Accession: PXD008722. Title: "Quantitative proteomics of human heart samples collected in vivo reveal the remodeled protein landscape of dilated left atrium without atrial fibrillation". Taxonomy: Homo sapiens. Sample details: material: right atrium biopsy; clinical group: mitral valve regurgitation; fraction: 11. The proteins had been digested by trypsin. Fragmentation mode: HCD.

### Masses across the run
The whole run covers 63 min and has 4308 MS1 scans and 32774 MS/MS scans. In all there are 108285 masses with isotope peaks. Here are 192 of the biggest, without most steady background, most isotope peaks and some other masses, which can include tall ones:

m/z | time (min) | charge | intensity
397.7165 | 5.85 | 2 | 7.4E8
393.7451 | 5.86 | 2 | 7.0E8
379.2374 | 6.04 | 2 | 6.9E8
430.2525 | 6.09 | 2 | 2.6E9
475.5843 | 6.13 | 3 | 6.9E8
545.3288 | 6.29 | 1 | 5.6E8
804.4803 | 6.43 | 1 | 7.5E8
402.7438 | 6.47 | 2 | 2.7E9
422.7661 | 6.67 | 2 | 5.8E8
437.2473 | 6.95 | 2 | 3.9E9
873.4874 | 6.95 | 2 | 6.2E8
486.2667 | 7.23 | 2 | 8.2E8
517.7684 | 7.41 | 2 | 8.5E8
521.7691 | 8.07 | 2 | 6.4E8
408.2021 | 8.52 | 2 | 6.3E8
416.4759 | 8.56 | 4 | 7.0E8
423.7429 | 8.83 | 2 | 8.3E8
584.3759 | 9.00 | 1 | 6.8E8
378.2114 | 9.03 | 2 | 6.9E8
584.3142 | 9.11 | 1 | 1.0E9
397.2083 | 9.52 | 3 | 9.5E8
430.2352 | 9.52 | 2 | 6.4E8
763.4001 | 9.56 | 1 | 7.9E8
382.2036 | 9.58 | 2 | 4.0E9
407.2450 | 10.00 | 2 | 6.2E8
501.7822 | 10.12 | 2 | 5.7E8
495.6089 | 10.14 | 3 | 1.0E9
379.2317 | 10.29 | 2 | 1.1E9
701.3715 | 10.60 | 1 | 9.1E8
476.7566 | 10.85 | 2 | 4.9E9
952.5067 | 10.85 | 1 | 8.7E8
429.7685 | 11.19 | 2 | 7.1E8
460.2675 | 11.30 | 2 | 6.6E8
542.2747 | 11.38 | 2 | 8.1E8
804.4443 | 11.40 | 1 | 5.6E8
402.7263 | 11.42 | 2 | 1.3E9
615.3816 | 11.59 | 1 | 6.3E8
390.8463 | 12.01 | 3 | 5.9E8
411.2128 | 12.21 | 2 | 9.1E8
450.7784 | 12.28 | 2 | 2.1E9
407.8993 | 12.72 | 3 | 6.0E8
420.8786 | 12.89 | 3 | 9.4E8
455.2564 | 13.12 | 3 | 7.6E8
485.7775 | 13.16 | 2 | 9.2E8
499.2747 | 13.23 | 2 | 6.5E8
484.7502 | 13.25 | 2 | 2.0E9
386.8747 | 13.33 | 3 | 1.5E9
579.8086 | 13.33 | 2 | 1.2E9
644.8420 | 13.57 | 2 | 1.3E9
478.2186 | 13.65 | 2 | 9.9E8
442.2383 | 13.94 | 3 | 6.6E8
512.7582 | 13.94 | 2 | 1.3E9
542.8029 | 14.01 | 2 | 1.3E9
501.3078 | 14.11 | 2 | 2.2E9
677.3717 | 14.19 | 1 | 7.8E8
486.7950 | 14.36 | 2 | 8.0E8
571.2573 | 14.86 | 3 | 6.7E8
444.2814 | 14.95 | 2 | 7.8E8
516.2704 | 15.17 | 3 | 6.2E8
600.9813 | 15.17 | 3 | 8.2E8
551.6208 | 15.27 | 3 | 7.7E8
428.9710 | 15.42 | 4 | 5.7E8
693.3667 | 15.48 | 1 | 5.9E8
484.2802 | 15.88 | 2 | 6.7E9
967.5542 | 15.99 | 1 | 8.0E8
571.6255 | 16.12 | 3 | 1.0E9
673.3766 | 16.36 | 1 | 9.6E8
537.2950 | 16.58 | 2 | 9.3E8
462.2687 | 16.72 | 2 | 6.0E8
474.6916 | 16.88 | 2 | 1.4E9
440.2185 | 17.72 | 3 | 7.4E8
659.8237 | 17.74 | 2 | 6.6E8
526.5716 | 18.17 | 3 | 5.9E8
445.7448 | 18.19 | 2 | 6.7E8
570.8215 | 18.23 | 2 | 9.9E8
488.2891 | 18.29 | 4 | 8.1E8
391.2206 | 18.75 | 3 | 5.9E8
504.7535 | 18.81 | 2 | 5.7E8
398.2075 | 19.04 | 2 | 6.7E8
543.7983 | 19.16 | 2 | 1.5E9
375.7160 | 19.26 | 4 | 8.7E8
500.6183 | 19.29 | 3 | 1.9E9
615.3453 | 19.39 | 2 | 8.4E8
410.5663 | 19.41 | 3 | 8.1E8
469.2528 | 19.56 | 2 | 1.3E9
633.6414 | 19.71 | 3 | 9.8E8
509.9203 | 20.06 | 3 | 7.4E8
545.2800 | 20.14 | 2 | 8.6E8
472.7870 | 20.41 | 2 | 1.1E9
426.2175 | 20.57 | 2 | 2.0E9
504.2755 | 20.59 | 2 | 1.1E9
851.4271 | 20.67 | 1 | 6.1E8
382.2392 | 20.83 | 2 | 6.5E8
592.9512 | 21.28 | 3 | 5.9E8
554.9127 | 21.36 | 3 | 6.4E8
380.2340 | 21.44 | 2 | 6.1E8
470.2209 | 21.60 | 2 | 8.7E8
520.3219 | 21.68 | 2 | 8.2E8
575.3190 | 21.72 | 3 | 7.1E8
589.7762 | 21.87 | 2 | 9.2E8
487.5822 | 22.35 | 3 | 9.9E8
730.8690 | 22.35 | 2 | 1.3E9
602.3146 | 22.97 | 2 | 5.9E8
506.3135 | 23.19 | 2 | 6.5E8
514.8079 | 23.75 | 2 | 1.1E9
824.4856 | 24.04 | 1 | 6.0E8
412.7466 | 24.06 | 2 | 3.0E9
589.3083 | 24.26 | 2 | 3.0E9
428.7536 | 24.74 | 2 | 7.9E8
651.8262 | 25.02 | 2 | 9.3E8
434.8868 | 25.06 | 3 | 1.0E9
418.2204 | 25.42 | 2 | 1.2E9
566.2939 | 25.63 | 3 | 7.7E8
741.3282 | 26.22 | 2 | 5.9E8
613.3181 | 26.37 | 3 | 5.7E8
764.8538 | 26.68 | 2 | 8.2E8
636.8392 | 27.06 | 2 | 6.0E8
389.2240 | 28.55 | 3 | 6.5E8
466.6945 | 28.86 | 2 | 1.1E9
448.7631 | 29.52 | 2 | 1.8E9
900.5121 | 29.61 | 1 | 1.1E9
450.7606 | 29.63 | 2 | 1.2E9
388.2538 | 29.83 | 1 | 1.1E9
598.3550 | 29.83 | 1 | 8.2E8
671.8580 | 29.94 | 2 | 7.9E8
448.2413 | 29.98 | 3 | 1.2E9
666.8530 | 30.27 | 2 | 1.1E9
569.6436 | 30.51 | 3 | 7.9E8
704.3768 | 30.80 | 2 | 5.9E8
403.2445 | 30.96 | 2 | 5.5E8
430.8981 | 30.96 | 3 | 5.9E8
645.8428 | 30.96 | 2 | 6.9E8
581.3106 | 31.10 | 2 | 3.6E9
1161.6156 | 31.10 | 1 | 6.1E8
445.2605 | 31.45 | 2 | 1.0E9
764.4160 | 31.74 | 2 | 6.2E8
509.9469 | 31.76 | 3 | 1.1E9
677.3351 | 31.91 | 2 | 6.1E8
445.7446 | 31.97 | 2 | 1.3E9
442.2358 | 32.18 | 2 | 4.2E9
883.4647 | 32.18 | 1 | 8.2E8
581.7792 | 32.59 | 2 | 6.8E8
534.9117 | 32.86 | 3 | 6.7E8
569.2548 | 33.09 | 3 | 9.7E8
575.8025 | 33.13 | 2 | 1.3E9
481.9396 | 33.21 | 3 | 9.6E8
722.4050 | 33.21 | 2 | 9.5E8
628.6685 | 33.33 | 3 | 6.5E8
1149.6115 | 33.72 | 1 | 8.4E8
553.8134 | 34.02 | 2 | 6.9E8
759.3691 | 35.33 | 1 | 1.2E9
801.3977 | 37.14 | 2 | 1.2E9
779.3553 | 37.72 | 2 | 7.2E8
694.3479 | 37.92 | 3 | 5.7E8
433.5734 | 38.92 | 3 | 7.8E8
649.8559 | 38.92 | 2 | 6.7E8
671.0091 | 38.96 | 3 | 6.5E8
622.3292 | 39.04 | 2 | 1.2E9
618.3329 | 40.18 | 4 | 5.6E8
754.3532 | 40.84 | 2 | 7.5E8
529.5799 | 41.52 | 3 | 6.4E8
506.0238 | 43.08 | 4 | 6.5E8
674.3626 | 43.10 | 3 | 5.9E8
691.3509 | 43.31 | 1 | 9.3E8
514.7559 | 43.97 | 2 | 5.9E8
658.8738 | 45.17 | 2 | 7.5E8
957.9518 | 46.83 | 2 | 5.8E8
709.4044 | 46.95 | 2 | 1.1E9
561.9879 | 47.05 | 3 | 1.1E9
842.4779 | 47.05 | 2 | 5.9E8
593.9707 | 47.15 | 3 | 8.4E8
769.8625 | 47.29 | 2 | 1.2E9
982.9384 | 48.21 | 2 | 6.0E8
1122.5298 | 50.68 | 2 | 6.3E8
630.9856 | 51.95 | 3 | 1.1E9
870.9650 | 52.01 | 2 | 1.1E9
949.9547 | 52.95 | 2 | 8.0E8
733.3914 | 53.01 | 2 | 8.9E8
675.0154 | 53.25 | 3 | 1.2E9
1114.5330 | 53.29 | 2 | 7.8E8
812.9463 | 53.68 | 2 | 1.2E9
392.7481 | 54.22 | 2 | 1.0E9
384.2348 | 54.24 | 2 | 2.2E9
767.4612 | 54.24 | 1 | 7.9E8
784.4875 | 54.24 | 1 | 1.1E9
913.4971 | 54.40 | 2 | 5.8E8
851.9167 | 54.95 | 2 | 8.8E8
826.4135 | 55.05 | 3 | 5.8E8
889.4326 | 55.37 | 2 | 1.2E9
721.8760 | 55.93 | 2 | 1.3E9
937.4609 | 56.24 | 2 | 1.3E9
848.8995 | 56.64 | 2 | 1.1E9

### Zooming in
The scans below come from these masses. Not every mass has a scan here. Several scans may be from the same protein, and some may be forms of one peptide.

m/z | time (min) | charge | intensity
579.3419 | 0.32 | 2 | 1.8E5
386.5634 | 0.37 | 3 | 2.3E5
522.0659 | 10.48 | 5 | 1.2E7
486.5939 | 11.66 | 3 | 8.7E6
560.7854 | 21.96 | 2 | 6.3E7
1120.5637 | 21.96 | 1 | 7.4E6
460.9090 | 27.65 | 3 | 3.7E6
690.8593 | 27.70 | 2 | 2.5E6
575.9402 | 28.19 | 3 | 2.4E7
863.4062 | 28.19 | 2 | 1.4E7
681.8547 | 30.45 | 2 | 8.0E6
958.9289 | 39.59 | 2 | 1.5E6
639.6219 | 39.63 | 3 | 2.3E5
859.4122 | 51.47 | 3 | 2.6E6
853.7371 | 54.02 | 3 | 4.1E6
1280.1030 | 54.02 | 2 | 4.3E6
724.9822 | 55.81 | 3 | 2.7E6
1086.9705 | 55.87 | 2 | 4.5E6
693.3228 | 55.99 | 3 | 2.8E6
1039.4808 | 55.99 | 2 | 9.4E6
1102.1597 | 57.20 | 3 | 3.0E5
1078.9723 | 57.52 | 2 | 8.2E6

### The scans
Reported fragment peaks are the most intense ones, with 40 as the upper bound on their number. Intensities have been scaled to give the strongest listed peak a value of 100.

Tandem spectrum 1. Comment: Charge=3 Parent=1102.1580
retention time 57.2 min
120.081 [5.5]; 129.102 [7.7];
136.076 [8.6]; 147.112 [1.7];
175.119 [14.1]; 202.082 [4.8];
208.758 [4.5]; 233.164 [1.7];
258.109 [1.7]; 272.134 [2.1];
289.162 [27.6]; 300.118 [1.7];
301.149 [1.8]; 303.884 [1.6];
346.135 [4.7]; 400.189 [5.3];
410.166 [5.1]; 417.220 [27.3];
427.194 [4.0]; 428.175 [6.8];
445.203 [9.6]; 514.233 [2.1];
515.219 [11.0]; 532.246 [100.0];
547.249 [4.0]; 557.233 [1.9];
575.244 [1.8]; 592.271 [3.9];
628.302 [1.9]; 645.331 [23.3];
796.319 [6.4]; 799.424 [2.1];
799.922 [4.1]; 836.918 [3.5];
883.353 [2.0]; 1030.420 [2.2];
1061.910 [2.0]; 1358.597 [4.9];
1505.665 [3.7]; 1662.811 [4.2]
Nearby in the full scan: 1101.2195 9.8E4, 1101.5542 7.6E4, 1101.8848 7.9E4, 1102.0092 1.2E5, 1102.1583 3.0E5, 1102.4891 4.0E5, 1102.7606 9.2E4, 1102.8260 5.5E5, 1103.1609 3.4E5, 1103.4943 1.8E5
Interpretation: GSSNVFSM[Oxidation]FEQAQIQEFKEAFSC[Trioxidation]IDQNR (confidence 0.40)
From: Myosin regulatory light chain 2, atrial isoform (MYL7, Q01449), if the peptide is right
Annotated peaks:
ion	m/z
imm F	120.081
y1+	175.119
int(SN)	202.082
int(EQ)	258.109
y2-NH3+	272.134
y2+	289.162
int(SNV)	301.149
b4+	346.135
y3-NH3+	400.189
y3+	417.220
b5-H2O+	427.194
b5-NH3+	428.175
b5+	445.203
y4-H2O+	514.233
y4-NH3+	515.219
y4+	532.246
b6-NH3+	575.244
b6+	592.271
y5-NH3+	628.302
y5+	645.331
y6+	796.319
y7+	883.353
y8+	1030.420
y11+	1358.597
y12+	1505.665

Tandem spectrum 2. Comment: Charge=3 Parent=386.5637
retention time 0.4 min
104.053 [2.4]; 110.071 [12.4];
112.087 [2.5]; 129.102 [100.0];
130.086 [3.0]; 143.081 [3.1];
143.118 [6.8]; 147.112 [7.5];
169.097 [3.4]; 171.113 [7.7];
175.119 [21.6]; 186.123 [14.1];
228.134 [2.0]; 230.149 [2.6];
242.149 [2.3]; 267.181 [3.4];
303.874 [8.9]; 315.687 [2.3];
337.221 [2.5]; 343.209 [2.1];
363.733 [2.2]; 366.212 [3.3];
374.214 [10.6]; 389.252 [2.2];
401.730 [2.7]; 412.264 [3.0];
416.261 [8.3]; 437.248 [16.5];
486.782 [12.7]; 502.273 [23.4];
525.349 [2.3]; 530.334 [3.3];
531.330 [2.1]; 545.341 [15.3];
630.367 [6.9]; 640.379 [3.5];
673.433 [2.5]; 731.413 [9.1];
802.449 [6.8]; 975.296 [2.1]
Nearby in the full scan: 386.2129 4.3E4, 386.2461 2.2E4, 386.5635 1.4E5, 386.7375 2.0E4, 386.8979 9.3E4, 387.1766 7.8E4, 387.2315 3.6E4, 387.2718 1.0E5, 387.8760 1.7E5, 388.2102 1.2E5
Interpretation: GKVAATKQAQR (confidence 0.99)
From: Myosin regulatory light chain 2, atrial isoform (MYL7, Q01449)
Annotated peaks:
ion	m/z
imm R-NH3	112.087
b2-NH3+	169.097
y1+	175.119
b2+	186.123
int(VAA)	242.149
b3-H2O+	267.181
y5++	315.687
y6++	366.212
y3+	374.214
y7++	401.730
y8++	437.248
y9++	486.782
y4+	502.273
y5+	630.367
y6+	731.413
y7+	802.449

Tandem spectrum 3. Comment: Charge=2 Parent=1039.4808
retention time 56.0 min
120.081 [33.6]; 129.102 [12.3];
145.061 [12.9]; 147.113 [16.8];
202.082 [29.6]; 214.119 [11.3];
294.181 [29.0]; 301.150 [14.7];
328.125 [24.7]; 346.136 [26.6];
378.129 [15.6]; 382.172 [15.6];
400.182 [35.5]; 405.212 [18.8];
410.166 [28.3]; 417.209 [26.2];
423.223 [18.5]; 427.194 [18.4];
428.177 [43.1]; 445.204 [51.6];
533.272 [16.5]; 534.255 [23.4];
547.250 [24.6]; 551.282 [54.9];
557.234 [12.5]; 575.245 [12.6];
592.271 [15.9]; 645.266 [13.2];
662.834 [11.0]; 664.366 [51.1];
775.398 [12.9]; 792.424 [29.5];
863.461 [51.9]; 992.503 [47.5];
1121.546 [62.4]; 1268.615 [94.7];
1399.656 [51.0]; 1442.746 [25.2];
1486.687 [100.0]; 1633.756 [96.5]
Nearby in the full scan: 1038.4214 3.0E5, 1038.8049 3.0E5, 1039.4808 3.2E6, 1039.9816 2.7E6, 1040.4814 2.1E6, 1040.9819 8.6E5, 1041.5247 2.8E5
Interpretation: GSSNVFSMFEQ[Deamidated]AQIQEFK (confidence 0.99)
From: Myosin regulatory light chain 2, atrial isoform (MYL7, Q01449)
Annotated peaks:
ion	m/z
imm F	120.081
y1-H2O+	129.102
b2+	145.061
y1+	147.113
int(SN)	202.082
int(NV)	214.119
y2+	294.181
int(SNV)	301.150
b4-H2O+	328.125
b4+	346.136
y3-H2O+	405.212
a5+	417.209
y3+	423.223
b5-H2O+	427.194
b5-NH3+	428.177
b5+	445.204
y4-H2O+	533.272
y4-NH3+	534.255
y4+	551.282
b6-NH3+	575.245
b6+	592.271
y5+	664.366
y6-NH3+	775.398
y6+	792.424
y7+	863.461
y8+	992.503
y9+	1121.546
y10+	1268.615
y11+	1399.656
y12+	1486.687
y13+	1633.756

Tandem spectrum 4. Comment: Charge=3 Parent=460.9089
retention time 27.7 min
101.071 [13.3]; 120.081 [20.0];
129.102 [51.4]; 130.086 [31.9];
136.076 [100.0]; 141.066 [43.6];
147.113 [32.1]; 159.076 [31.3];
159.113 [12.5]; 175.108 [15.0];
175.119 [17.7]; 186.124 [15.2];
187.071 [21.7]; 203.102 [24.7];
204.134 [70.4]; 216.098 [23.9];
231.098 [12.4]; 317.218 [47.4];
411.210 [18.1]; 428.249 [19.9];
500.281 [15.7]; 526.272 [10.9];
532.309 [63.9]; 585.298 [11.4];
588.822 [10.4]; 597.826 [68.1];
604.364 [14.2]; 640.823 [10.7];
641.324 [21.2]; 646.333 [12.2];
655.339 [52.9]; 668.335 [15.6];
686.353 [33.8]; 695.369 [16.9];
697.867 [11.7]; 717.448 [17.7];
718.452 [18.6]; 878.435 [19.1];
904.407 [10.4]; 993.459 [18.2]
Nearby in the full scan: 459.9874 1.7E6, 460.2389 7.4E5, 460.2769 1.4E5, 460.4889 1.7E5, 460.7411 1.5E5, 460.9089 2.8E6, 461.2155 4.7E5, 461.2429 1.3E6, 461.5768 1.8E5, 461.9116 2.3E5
Interpretation: ADLRETYSQLGK (confidence 0.99)
From: Myosin regulatory light chain 2, atrial isoform (MYL7, Q01449)
Annotated peaks:
ion	m/z
imm Q	101.071
y1-H2O+	129.102
y1-NH3+	130.086
imm Y	136.076
y1+	147.113
a2+	159.076
y3++	159.113
y2-H2O+	186.124
b2+	187.071
int(ET-CO)	203.102
y2+	204.134
int(SQ)	216.098
int(ET)	231.098
y3+	317.218
y4-NH3+	428.249
int(LRET)	500.281
y5+	532.309
b5+	585.298
y10-H2O++	588.822
y10++	597.826
y11-H2O++	646.333
y11++	655.339
b6-H2O+	668.335
y6+	695.369

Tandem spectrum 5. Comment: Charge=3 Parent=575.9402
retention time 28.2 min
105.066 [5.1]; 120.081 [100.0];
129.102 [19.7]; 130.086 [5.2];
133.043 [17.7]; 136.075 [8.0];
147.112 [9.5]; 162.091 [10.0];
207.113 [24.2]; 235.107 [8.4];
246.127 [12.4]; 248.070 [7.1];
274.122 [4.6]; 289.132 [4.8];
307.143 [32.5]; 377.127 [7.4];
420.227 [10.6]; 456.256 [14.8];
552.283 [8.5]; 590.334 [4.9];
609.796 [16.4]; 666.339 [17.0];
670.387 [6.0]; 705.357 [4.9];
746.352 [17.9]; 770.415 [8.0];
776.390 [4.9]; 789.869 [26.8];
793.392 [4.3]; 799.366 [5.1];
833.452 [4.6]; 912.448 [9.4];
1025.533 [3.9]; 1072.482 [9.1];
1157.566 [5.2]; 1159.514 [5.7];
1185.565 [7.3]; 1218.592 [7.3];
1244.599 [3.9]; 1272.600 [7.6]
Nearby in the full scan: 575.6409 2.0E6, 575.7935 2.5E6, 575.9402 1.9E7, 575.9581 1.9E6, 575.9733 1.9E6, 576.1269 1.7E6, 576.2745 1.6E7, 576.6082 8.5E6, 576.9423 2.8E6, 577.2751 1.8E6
Interpretation: FSC[Carbamidomethyl]IDQNRDGIIC[Carbamidomethyl]K (confidence 0.99)
From: Myosin regulatory light chain 2, atrial isoform (MYL7, Q01449)
Annotated peaks:
ion	m/z
imm F	120.081
y1-H2O+	129.102
y1-NH3+	130.086
imm C(cam)	133.043
y1+	147.112
a2+	207.113
b2+	235.107
int(C[Carbamidomethyl]I-CO)	246.127
int(SC[Carbamidomethyl])	248.070
int(C[Carbamidomethyl]I)	274.122
y2-H2O+	289.132
y2+	307.143
b3-H2O+	377.127
y3+	420.227
y9++	552.283
y5+	590.334
y10++	609.796
y11++	666.339
y6+	705.357
y12++	746.352
y13++	789.869
y10+	1218.592

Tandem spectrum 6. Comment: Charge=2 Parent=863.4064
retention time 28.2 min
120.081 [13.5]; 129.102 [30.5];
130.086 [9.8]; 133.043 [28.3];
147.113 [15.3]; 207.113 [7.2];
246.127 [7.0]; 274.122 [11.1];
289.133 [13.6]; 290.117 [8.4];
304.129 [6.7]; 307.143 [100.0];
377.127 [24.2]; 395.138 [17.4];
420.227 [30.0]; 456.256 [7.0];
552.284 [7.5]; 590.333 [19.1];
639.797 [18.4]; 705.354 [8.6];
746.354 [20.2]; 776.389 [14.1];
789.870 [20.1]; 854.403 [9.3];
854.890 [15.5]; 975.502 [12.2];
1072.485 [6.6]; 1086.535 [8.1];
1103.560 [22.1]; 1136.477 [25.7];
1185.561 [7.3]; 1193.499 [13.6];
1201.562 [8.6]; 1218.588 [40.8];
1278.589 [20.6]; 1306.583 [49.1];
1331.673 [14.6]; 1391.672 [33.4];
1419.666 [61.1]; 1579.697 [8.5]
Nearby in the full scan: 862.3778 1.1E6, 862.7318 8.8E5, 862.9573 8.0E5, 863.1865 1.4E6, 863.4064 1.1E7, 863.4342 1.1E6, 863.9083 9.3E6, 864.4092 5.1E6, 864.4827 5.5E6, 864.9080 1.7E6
Same neutral mass as scan 5, in a different charge state and at about the same time. Recurring here: scan 5's y2+, y3+, y5+, y6+, y9++, y10+, y12++ and y13++.
Interpretation: FSC[Carbamidomethyl]IDQNRDGIIC[Carbamidomethyl]K (confidence 0.99)
From: Myosin regulatory light chain 2, atrial isoform (MYL7, Q01449)
Annotated peaks:
ion	m/z
imm F	120.081
y1-H2O+	129.102
y1-NH3+	130.086
imm C(cam)	133.043
y1+	147.113
a2+	207.113
int(C[Carbamidomethyl]I-CO)	246.127
int(C[Carbamidomethyl]I)	274.122
y2-H2O+	289.133
y2-NH3+	290.117
y2+	307.143
b3-H2O+	377.127
b3+	395.138
y3+	420.227
y9++	552.284
y5+	590.333
y6+	705.354
y12++	746.354
y13++	789.870
precursor-H2O++	854.403
precursor-NH3++	854.890
y8+	975.502
y9-NH3+	1086.535
y9+	1103.560
b9+	1136.477
b10+	1193.499
y10-NH3+	1201.562
y10+	1218.588
a11+	1278.589
b11+	1306.583
y11+	1331.673
a12+	1391.672
b12+	1419.666
b13+	1579.697

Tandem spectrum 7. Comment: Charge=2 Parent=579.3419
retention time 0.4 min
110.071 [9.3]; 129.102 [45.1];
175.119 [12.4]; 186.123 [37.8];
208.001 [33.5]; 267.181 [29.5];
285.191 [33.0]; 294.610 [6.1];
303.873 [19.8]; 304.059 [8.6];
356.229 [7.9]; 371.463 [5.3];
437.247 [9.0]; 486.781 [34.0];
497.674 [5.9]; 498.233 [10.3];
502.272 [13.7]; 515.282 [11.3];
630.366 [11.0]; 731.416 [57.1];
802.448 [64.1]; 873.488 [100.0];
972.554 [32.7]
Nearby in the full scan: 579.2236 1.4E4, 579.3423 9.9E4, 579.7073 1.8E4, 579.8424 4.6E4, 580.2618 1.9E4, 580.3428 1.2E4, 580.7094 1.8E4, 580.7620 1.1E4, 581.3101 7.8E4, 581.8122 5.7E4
Same neutral mass as scan 2, in a different charge state and at about the same time. Recurring here: scan 2's b2+, y1+, y4+, y5+, y6+, y7+, y8++ and y9++.
Interpretation: GKVAATKQAQR (confidence 0.99)
From: Myosin regulatory light chain 2, atrial isoform (MYL7, Q01449)
Annotated peaks:
ion	m/z
y1+	175.119
b2+	186.123
b3-H2O+	267.181
b3+	285.191
b4+	356.229
y8++	437.247
y9++	486.781
y4+	502.272
y5+	630.366
y6+	731.416
y7+	802.448
y8+	873.488
y9+	972.554

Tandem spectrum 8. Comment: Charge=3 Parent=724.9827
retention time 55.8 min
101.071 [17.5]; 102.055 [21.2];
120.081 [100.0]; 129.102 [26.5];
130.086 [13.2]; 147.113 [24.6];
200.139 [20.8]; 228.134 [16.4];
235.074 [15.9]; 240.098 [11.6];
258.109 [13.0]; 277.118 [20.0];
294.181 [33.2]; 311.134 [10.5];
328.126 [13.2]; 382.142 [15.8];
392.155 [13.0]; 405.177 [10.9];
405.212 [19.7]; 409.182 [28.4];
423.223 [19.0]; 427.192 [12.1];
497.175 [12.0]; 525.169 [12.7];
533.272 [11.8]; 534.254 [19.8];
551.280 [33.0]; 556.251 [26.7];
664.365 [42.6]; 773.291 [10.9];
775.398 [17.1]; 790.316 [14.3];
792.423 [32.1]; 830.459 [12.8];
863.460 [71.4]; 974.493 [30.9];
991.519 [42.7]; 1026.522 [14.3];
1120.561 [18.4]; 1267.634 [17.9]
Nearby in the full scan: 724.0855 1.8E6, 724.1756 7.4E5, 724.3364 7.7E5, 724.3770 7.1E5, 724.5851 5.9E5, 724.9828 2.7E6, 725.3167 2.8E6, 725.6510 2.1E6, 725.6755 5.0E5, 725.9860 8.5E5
Relative to scan 3, the neutral mass is about 94.98 Da heavier. Recurring here: scan 3's y1+, y2+, y3+, y4+, y5+, y6+ and y7+.
Interpretation: GSS[Phospho]NVFSM[Oxidation]FEQAQIQEFK (confidence 0.55) or GS[Phospho]SNVFSM[Oxidation]FEQAQIQEFK (confidence 0.45)
From: Myosin regulatory light chain 2, atrial isoform (MYL7, Q01449)
Annotated peaks (first sequence):
ion	m/z
imm Q	101.071
imm E	102.055
imm F	120.081
y1-H2O+	129.102
y1-NH3+	130.086
y1+	147.113
int(SM[Oxidation])	235.074
int(EQ-H2O)	240.098
int(EQ)	258.109
int(FE)	277.118
y2+	294.181
b4-H3PO4+	328.126
int(FSM[Oxidation])	382.142
int(FEQ)	405.177
y3-H2O+	405.212
y3+	423.223
b5-H3PO4+	427.192
a5+	497.175
b5+	525.169
y4-H2O+	533.272
y4-NH3+	534.254
y4+	551.280
y5+	664.365
y6-NH3+	775.398
y6+	792.423
y7+	863.460
y8-NH3+	974.493
y8+	991.519
y9+	1120.561
y10+	1267.634

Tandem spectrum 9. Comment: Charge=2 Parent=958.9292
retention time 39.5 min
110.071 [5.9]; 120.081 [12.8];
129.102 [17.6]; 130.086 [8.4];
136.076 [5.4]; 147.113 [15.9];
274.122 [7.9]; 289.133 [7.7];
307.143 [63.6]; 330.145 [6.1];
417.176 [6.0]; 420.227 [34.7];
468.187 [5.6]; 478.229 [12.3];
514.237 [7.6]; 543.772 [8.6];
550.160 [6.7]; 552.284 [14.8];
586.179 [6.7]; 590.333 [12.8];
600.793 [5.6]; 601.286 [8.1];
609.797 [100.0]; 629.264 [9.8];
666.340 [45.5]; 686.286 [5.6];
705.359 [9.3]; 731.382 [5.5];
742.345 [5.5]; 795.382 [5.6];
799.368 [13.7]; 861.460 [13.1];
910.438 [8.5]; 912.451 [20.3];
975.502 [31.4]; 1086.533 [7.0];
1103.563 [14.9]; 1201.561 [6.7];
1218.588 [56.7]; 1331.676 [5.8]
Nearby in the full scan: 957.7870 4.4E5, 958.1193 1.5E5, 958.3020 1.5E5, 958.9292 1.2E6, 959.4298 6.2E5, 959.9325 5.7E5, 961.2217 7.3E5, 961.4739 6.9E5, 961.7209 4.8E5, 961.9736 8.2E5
Compared with scan 5, the neutral mass is about 191.05 Da heavier. The peaks in common include scan 5's y2+, y3+, y5+, y6+, y9++, y10+, y10++ and y11++.
Interpretation: EAFSC[Trioxidation]IDQNRDGIIC[Carbamidomethyl]K (confidence 0.90)
From: Myosin regulatory light chain 2, atrial isoform (MYL7, Q01449)
Annotated peaks:
ion	m/z
imm F	120.081
y1-H2O+	129.102
y1-NH3+	130.086
y1+	147.113
int(IC[Carbamidomethyl])	274.122
y2-H2O+	289.133
y2+	307.143
b3-H2O+	330.145
b4-H2O+	417.176
y3+	420.227
int(DQNR)	514.237
y9-NH3++	543.772
y9++	552.284
b5+	586.179
y5+	590.333
y10-H2O++	600.793
y10-NH3++	601.286
y10++	609.797
y11++	666.340
y6+	705.359
y7+	861.460
y8+	975.502
y9-NH3+	1086.533
y9+	1103.563
y10-NH3+	1201.561
y10+	1218.588
y11+	1331.676

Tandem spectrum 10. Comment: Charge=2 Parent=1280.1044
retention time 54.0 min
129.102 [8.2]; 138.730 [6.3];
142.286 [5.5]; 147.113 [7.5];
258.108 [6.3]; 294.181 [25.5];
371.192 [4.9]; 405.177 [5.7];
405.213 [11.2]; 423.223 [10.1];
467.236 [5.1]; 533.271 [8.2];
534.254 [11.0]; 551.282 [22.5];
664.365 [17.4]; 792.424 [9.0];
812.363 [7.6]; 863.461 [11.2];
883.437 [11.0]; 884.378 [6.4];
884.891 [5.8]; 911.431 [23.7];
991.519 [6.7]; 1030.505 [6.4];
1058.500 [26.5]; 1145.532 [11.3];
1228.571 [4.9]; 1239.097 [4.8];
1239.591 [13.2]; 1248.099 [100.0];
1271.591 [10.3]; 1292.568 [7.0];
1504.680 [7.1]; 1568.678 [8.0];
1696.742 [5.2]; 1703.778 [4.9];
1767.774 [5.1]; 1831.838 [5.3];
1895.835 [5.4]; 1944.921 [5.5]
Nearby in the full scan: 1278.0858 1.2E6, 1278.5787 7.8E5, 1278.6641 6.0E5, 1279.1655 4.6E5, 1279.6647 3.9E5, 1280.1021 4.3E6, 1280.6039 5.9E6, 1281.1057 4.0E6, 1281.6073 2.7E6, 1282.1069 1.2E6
Relative to scan 3, the neutral mass is about 481.25 Da heavier. The peaks in common include that scan's y1+, y2+, y3+, y4+, y5+, y6+ and y7+.
Interpretation: [Gln->pyro-Glu]-QAQRGSSNVFSM[Oxidation]FEQAQIQEFK (confidence 0.99)
From: Myosin regulatory light chain 2, atrial isoform (MYL7, Q01449)
Annotated peaks:
ion	m/z
y1-H2O+	129.102
y1+	147.113
int(EQ)	258.108
y2+	294.181
int(IQE)	371.192
int(FEQ)	405.177
y3-H2O+	405.213
y3+	423.223
b4+	467.236
y4-H2O+	533.271
y4-NH3+	534.254
y4+	551.282
y5+	664.365
y6+	792.424
b8+	812.363
y7+	863.461
a9+	883.437
b9+	911.431
y8+	991.519
a10+	1030.505
b10+	1058.500
b11+	1145.532
b12-CH4SO+	1228.571
precursor-CH4SO++	1248.099
precursor-NH3++	1271.591
b12+	1292.568
b14-CH4SO+	1504.680
b14+	1568.678
b15+	1696.742
b16-CH4SO+	1703.778
b16+	1767.774
b17-CH4SO+	1831.838
b17+	1895.835
b18-CH4SO+	1944.921

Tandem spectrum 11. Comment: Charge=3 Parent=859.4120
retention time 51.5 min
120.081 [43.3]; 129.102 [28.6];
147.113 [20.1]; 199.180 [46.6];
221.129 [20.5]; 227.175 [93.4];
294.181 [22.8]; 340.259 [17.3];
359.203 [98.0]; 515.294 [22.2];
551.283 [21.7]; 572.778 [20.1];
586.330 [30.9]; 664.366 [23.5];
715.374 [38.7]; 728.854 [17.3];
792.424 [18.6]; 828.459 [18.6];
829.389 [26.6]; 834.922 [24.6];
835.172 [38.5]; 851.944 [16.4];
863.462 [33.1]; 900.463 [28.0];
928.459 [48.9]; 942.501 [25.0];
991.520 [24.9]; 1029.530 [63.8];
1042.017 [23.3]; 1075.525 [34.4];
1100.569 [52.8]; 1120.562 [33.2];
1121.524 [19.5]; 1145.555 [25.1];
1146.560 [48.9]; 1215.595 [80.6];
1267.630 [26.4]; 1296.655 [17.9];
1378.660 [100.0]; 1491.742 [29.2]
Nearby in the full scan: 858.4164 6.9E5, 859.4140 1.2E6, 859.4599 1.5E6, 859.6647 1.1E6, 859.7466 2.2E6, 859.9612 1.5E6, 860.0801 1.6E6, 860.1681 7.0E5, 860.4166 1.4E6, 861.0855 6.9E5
Against scan 10, the neutral mass is about 17.02 Da heavier. Recurring here: that scan's y1+, y2+, y4+, y5+, y6+, y7+ and y8+. Shifted by that mass: that scan's b8+ to 829.389, b9+ to 928.459, b10+ to 1075.525.
Interpretation: QAQRGSSNVFSM[Oxidation]FEQAQIQEFK (confidence 0.99)
From: Myosin regulatory light chain 2, atrial isoform (MYL7, Q01449)
Annotated peaks:
ion	m/z
imm F	120.081
y1-H2O+	129.102
y1+	147.113
y2+	294.181
y4+	551.283
b11-H2O++	572.778
y5+	664.366
y6+	792.424
b8+	829.389
y7+	863.462
a9+	900.463
b9+	928.459
y8+	991.520
b10+	1075.525
y9+	1120.562
y10+	1267.630

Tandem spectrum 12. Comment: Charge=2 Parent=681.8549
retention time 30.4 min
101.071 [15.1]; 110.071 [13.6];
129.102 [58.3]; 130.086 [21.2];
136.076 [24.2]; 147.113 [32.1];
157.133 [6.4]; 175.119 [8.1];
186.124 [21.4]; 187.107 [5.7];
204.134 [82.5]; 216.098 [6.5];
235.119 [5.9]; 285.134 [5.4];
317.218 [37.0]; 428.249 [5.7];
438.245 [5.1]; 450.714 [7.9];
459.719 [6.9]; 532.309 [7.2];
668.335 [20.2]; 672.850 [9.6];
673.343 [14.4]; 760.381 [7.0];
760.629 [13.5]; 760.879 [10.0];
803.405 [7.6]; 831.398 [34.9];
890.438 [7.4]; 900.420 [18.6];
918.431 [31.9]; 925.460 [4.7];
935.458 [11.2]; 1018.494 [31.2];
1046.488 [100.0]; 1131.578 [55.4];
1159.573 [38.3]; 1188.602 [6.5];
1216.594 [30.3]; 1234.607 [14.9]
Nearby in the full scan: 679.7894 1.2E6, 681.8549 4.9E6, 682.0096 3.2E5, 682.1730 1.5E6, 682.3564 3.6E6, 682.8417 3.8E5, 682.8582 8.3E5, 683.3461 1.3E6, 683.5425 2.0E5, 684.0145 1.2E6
Against scan 4, this peptide measures about 18.01 Da lighter. Recurring here: that scan's y1+, y2+, y3+ and y5+.
Interpretation: AD[Dehydrated]LRETYSQLGK (confidence 0.85)
From: Myosin regulatory light chain 2, atrial isoform (MYL7, Q01449)
Annotated peaks:
ion	m/z
imm Q	101.071
y1-H2O+	129.102
y1-NH3+	130.086
imm Y	136.076
y1+	147.113
y2-H2O+	186.124
y2-NH3+	187.107
y2+	204.134
int(SQ)	216.098
y3+	317.218
y4-NH3+	428.249
b4+	438.245
b8-H2O++	450.714
b8++	459.719
y5+	532.309
b6+	668.335
precursor-H2O++	672.850
precursor-NH3++	673.343
a7+	803.405
b7+	831.398
a8+	890.438
b8-H2O+	900.420
b8+	918.431
y8+	925.460
a9+	1018.494
b9+	1046.488
a10+	1131.578
b10+	1159.573
a11+	1188.602
b11+	1216.594

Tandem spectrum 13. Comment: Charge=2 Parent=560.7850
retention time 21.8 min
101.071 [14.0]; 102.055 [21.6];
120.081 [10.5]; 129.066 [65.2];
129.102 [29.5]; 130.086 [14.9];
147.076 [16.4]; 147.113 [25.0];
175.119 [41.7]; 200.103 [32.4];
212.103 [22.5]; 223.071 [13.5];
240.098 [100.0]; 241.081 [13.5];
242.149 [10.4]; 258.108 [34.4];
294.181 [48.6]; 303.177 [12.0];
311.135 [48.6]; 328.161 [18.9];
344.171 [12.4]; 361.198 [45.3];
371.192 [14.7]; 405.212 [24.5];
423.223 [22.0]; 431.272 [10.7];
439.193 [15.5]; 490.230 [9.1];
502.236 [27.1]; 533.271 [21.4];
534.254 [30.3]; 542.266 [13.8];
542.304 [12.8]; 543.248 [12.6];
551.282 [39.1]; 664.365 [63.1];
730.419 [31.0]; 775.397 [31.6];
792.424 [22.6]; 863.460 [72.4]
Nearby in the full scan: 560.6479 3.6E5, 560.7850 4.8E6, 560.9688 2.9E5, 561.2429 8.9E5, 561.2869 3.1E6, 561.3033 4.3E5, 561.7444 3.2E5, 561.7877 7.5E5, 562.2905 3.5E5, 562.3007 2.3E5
Relative to scan 3, the neutral mass is about 957.39 Da lighter. Shared peaks include that scan's y1+, y2+, y3+, y4+, y5+, y6+ and y7+.
Interpretation: EQAQIQEFK (confidence 0.99)
From: Myosin regulatory light chain 2, atrial isoform (MYL7, Q01449)
Annotated peaks:
ion	m/z
imm Q	101.071
a1+	102.055
imm F	120.081
y1-H2O+	129.102
y1-NH3+	130.086
y1+	147.113
int(QA)	200.103
b2-H2O+	240.098
b2-NH3+	241.081
int(QI)	242.149
b2+	258.108
y2+	294.181
b3-H2O+	311.135
int(QAQ)	328.161
int(IQE)	371.192
y3-H2O+	405.212
y3+	423.223
b4-H2O+	439.193
y4-H2O+	533.271
y4-NH3+	534.254
y4+	551.282
y5+	664.365
y6-NH3+	775.397
y6+	792.424
y7+	863.460

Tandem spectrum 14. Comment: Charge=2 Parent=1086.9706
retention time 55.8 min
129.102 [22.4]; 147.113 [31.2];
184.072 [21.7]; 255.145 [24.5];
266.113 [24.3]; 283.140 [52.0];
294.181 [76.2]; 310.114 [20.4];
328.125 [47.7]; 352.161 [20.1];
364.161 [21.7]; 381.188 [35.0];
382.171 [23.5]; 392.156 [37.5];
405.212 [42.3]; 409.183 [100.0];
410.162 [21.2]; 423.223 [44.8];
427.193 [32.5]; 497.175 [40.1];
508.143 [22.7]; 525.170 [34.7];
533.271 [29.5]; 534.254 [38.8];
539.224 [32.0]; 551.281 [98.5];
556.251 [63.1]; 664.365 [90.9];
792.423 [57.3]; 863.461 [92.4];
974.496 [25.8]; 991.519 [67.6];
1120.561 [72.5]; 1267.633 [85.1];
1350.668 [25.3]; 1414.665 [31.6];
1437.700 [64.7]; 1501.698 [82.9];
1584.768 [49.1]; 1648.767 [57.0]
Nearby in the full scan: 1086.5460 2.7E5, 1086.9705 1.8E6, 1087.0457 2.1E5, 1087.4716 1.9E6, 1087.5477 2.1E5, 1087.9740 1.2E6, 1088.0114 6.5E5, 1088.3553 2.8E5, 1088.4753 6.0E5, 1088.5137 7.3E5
Relative to scan 11, this peptide measures about 403.29 Da lighter. Shared peaks include scan 11's y2+, y4+, y5+, y6+, y7+, y8+, y9+ and y10+. Shifted by that mass: scan 11's b9+ to 525.170 (b5+ here).
Interpretation: GSS[Phospho]NVFSM[Oxidation]FEQAQIQEFK (confidence 0.70) or GS[Phospho]SNVFSM[Oxidation]FEQAQIQEFK (confidence 0.25)
From: Myosin regulatory light chain 2, atrial isoform (MYL7, Q01449)
Annotated peaks (first sequence):
ion	m/z
y1-H2O+	129.102
y1+	147.113
y2+	294.181
b4-H3PO4+	328.125
y3-H2O+	405.212
y3+	423.223
b5-H3PO4+	427.193
a5+	497.175
b5-NH3+	508.143
b5+	525.170
y4-H2O+	533.271
y4-NH3+	534.254
y4+	551.281
y5+	664.365
y6+	792.423
y7+	863.461
y8-NH3+	974.496
y8+	991.519
y9+	1120.561
y10+	1267.633
y11-CH4SO+	1350.668
y11+	1414.665
y12-CH4SO+	1437.700
y12+	1501.698
y13-CH4SO+	1584.768
y13+	1648.767

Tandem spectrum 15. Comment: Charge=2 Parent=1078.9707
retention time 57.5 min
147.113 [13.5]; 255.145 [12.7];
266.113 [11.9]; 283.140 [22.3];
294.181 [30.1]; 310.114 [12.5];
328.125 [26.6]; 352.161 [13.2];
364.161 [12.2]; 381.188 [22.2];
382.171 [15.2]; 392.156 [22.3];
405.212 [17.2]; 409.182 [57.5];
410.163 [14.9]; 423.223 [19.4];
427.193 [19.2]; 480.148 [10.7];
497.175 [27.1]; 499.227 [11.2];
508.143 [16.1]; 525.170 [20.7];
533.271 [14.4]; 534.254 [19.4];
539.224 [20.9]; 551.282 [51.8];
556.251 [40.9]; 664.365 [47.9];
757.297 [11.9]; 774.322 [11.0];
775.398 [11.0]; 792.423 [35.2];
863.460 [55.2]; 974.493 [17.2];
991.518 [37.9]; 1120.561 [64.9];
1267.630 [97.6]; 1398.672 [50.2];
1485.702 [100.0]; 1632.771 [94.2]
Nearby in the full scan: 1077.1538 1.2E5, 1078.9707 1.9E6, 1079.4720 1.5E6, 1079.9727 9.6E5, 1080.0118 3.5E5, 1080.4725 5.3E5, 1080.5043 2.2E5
Compared with scan 3, the neutral mass is about 78.98 Da heavier. Recurring here: that scan's y1+, y2+, y3+, y4+, y5+, y6+ and y7+.
Interpretation: GSS[Phospho]NVFSMFEQAQIQEFK (confidence 0.75) or GS[Phospho]SNVFSMFEQAQIQEFK (confidence 0.25)
From: Myosin regulatory light chain 2, atrial isoform (MYL7, Q01449)
Annotated peaks (first sequence):
ion	m/z
y1+	147.113
y2+	294.181
b4-H3PO4+	328.125
y3-H2O+	405.212
y3+	423.223
b5-H3PO4+	427.193
a5+	497.175
b5-NH3+	508.143
b5+	525.170
y4-H2O+	533.271
y4-NH3+	534.254
y4+	551.282
y5+	664.365
y6-NH3+	775.398
y6+	792.423
y7+	863.460
y8-NH3+	974.493
y8+	991.518
y9+	1120.561
y10+	1267.630
y11+	1398.672
y12+	1485.702
y13+	1632.771

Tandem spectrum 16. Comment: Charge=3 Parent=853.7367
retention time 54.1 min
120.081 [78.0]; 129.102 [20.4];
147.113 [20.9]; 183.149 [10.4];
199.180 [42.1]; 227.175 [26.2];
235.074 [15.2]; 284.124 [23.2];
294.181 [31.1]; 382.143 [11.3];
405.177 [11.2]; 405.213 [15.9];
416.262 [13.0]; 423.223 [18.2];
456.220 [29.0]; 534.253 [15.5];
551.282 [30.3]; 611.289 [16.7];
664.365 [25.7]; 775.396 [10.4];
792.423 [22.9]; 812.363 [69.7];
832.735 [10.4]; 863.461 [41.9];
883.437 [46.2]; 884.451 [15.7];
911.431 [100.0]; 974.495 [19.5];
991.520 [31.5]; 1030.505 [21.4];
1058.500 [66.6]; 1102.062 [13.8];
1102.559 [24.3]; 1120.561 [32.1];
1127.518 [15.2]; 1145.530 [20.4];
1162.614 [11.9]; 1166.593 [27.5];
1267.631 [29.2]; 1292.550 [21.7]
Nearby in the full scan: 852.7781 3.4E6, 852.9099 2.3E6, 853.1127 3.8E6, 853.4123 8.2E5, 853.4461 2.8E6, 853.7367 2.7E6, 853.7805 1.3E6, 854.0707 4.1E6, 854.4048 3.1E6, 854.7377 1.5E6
Same neutral mass as scan 10, at another charge and at about the same time. Shared peaks include that scan's y1+, y2+, y3+, y4+, y5+, y6+, y7+ and y8+.
Interpretation: [Gln->pyro-Glu]-QAQRGSSNVFSM[Oxidation]FEQAQIQEFK (confidence 0.99)
From: Myosin regulatory light chain 2, atrial isoform (MYL7, Q01449)
Annotated peaks:
ion	m/z
imm F	120.081
y1-H2O+	129.102
y1+	147.113
int(SM[Oxidation])	235.074
y2+	294.181
int(FSM[Oxidation])	382.143
int(FEQ)	405.177
y3-H2O+	405.213
y3+	423.223
b9++	456.220
y4-NH3+	534.253
y4+	551.282
b6+	611.289
y5+	664.365
y6-NH3+	775.396
y6+	792.423
b8+	812.363
y7+	863.461
a9+	883.437
b9+	911.431
y8-NH3+	974.495
y8+	991.520
a10+	1030.505
b10+	1058.500
y9-H2O+	1102.559
y9+	1120.561
b11-H2O+	1127.518
b11+	1145.530
y10+	1267.631

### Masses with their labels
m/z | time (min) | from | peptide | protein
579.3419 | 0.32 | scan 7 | GKVAATKQAQR | MYL7
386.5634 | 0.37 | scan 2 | GKVAATKQAQR | MYL7
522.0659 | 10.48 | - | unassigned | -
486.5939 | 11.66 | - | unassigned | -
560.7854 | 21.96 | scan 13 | EQAQIQEFK | MYL7
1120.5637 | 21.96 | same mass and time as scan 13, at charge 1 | EQAQIQEFK | MYL7
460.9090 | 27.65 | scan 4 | ADLRETYSQLGK | MYL7
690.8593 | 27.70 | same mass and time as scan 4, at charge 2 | ADLRETYSQLGK | MYL7
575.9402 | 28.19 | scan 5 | FSC[Carbamidomethyl]IDQNRDGIIC[Carbamidomethyl]K | MYL7
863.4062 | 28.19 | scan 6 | FSC[Carbamidomethyl]IDQNRDGIIC[Carbamidomethyl]K | MYL7
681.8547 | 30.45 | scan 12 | AD[Dehydrated]LRETYSQLGK | MYL7
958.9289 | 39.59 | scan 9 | EAFSC[Trioxidation]IDQNRDGIIC[Carbamidomethyl]K | MYL7
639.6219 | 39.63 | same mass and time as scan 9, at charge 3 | EAFSC[Trioxidation]IDQNRDGIIC[Carbamidomethyl]K | MYL7
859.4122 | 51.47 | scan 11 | QAQRGSSNVFSM[Oxidation]FEQAQIQEFK | MYL7
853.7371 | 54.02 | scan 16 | [Gln->pyro-Glu]-QAQRGSSNVFSM[Oxidation]FEQAQIQEFK | MYL7
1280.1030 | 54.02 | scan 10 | [Gln->pyro-Glu]-QAQRGSSNVFSM[Oxidation]FEQAQIQEFK | MYL7
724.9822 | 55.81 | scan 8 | GSS[Phospho]NVFSM[Oxidation]FEQAQIQEFK (site uncertain) | MYL7
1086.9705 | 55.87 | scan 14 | GSS[Phospho]NVFSM[Oxidation]FEQAQIQEFK (site uncertain) | MYL7
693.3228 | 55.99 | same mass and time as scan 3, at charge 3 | GSSNVFSMFEQ[Deamidated]AQIQEFK | MYL7
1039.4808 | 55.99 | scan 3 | GSSNVFSMFEQ[Deamidated]AQIQEFK | MYL7
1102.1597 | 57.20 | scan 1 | GSSNVFSM[Oxidation]FEQAQIQEFKEAFSC[Trioxidation]IDQNR (only a guess) | MYL7, if the peptide is right
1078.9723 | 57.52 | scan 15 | GSS[Phospho]NVFSMFEQAQIQEFK (site uncertain) | MYL7

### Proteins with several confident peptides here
- Scans 2, 3, 4, 5, 6, 7, 8, 9, 10, 11, 12, 13, 14, 15 and 16: 7 peptides of Myosin regulatory light chain 2, atrial isoform (MYL7, Q01449). These scans cover residues 10-66 of its 175 residues. Scan 1 may belong here too.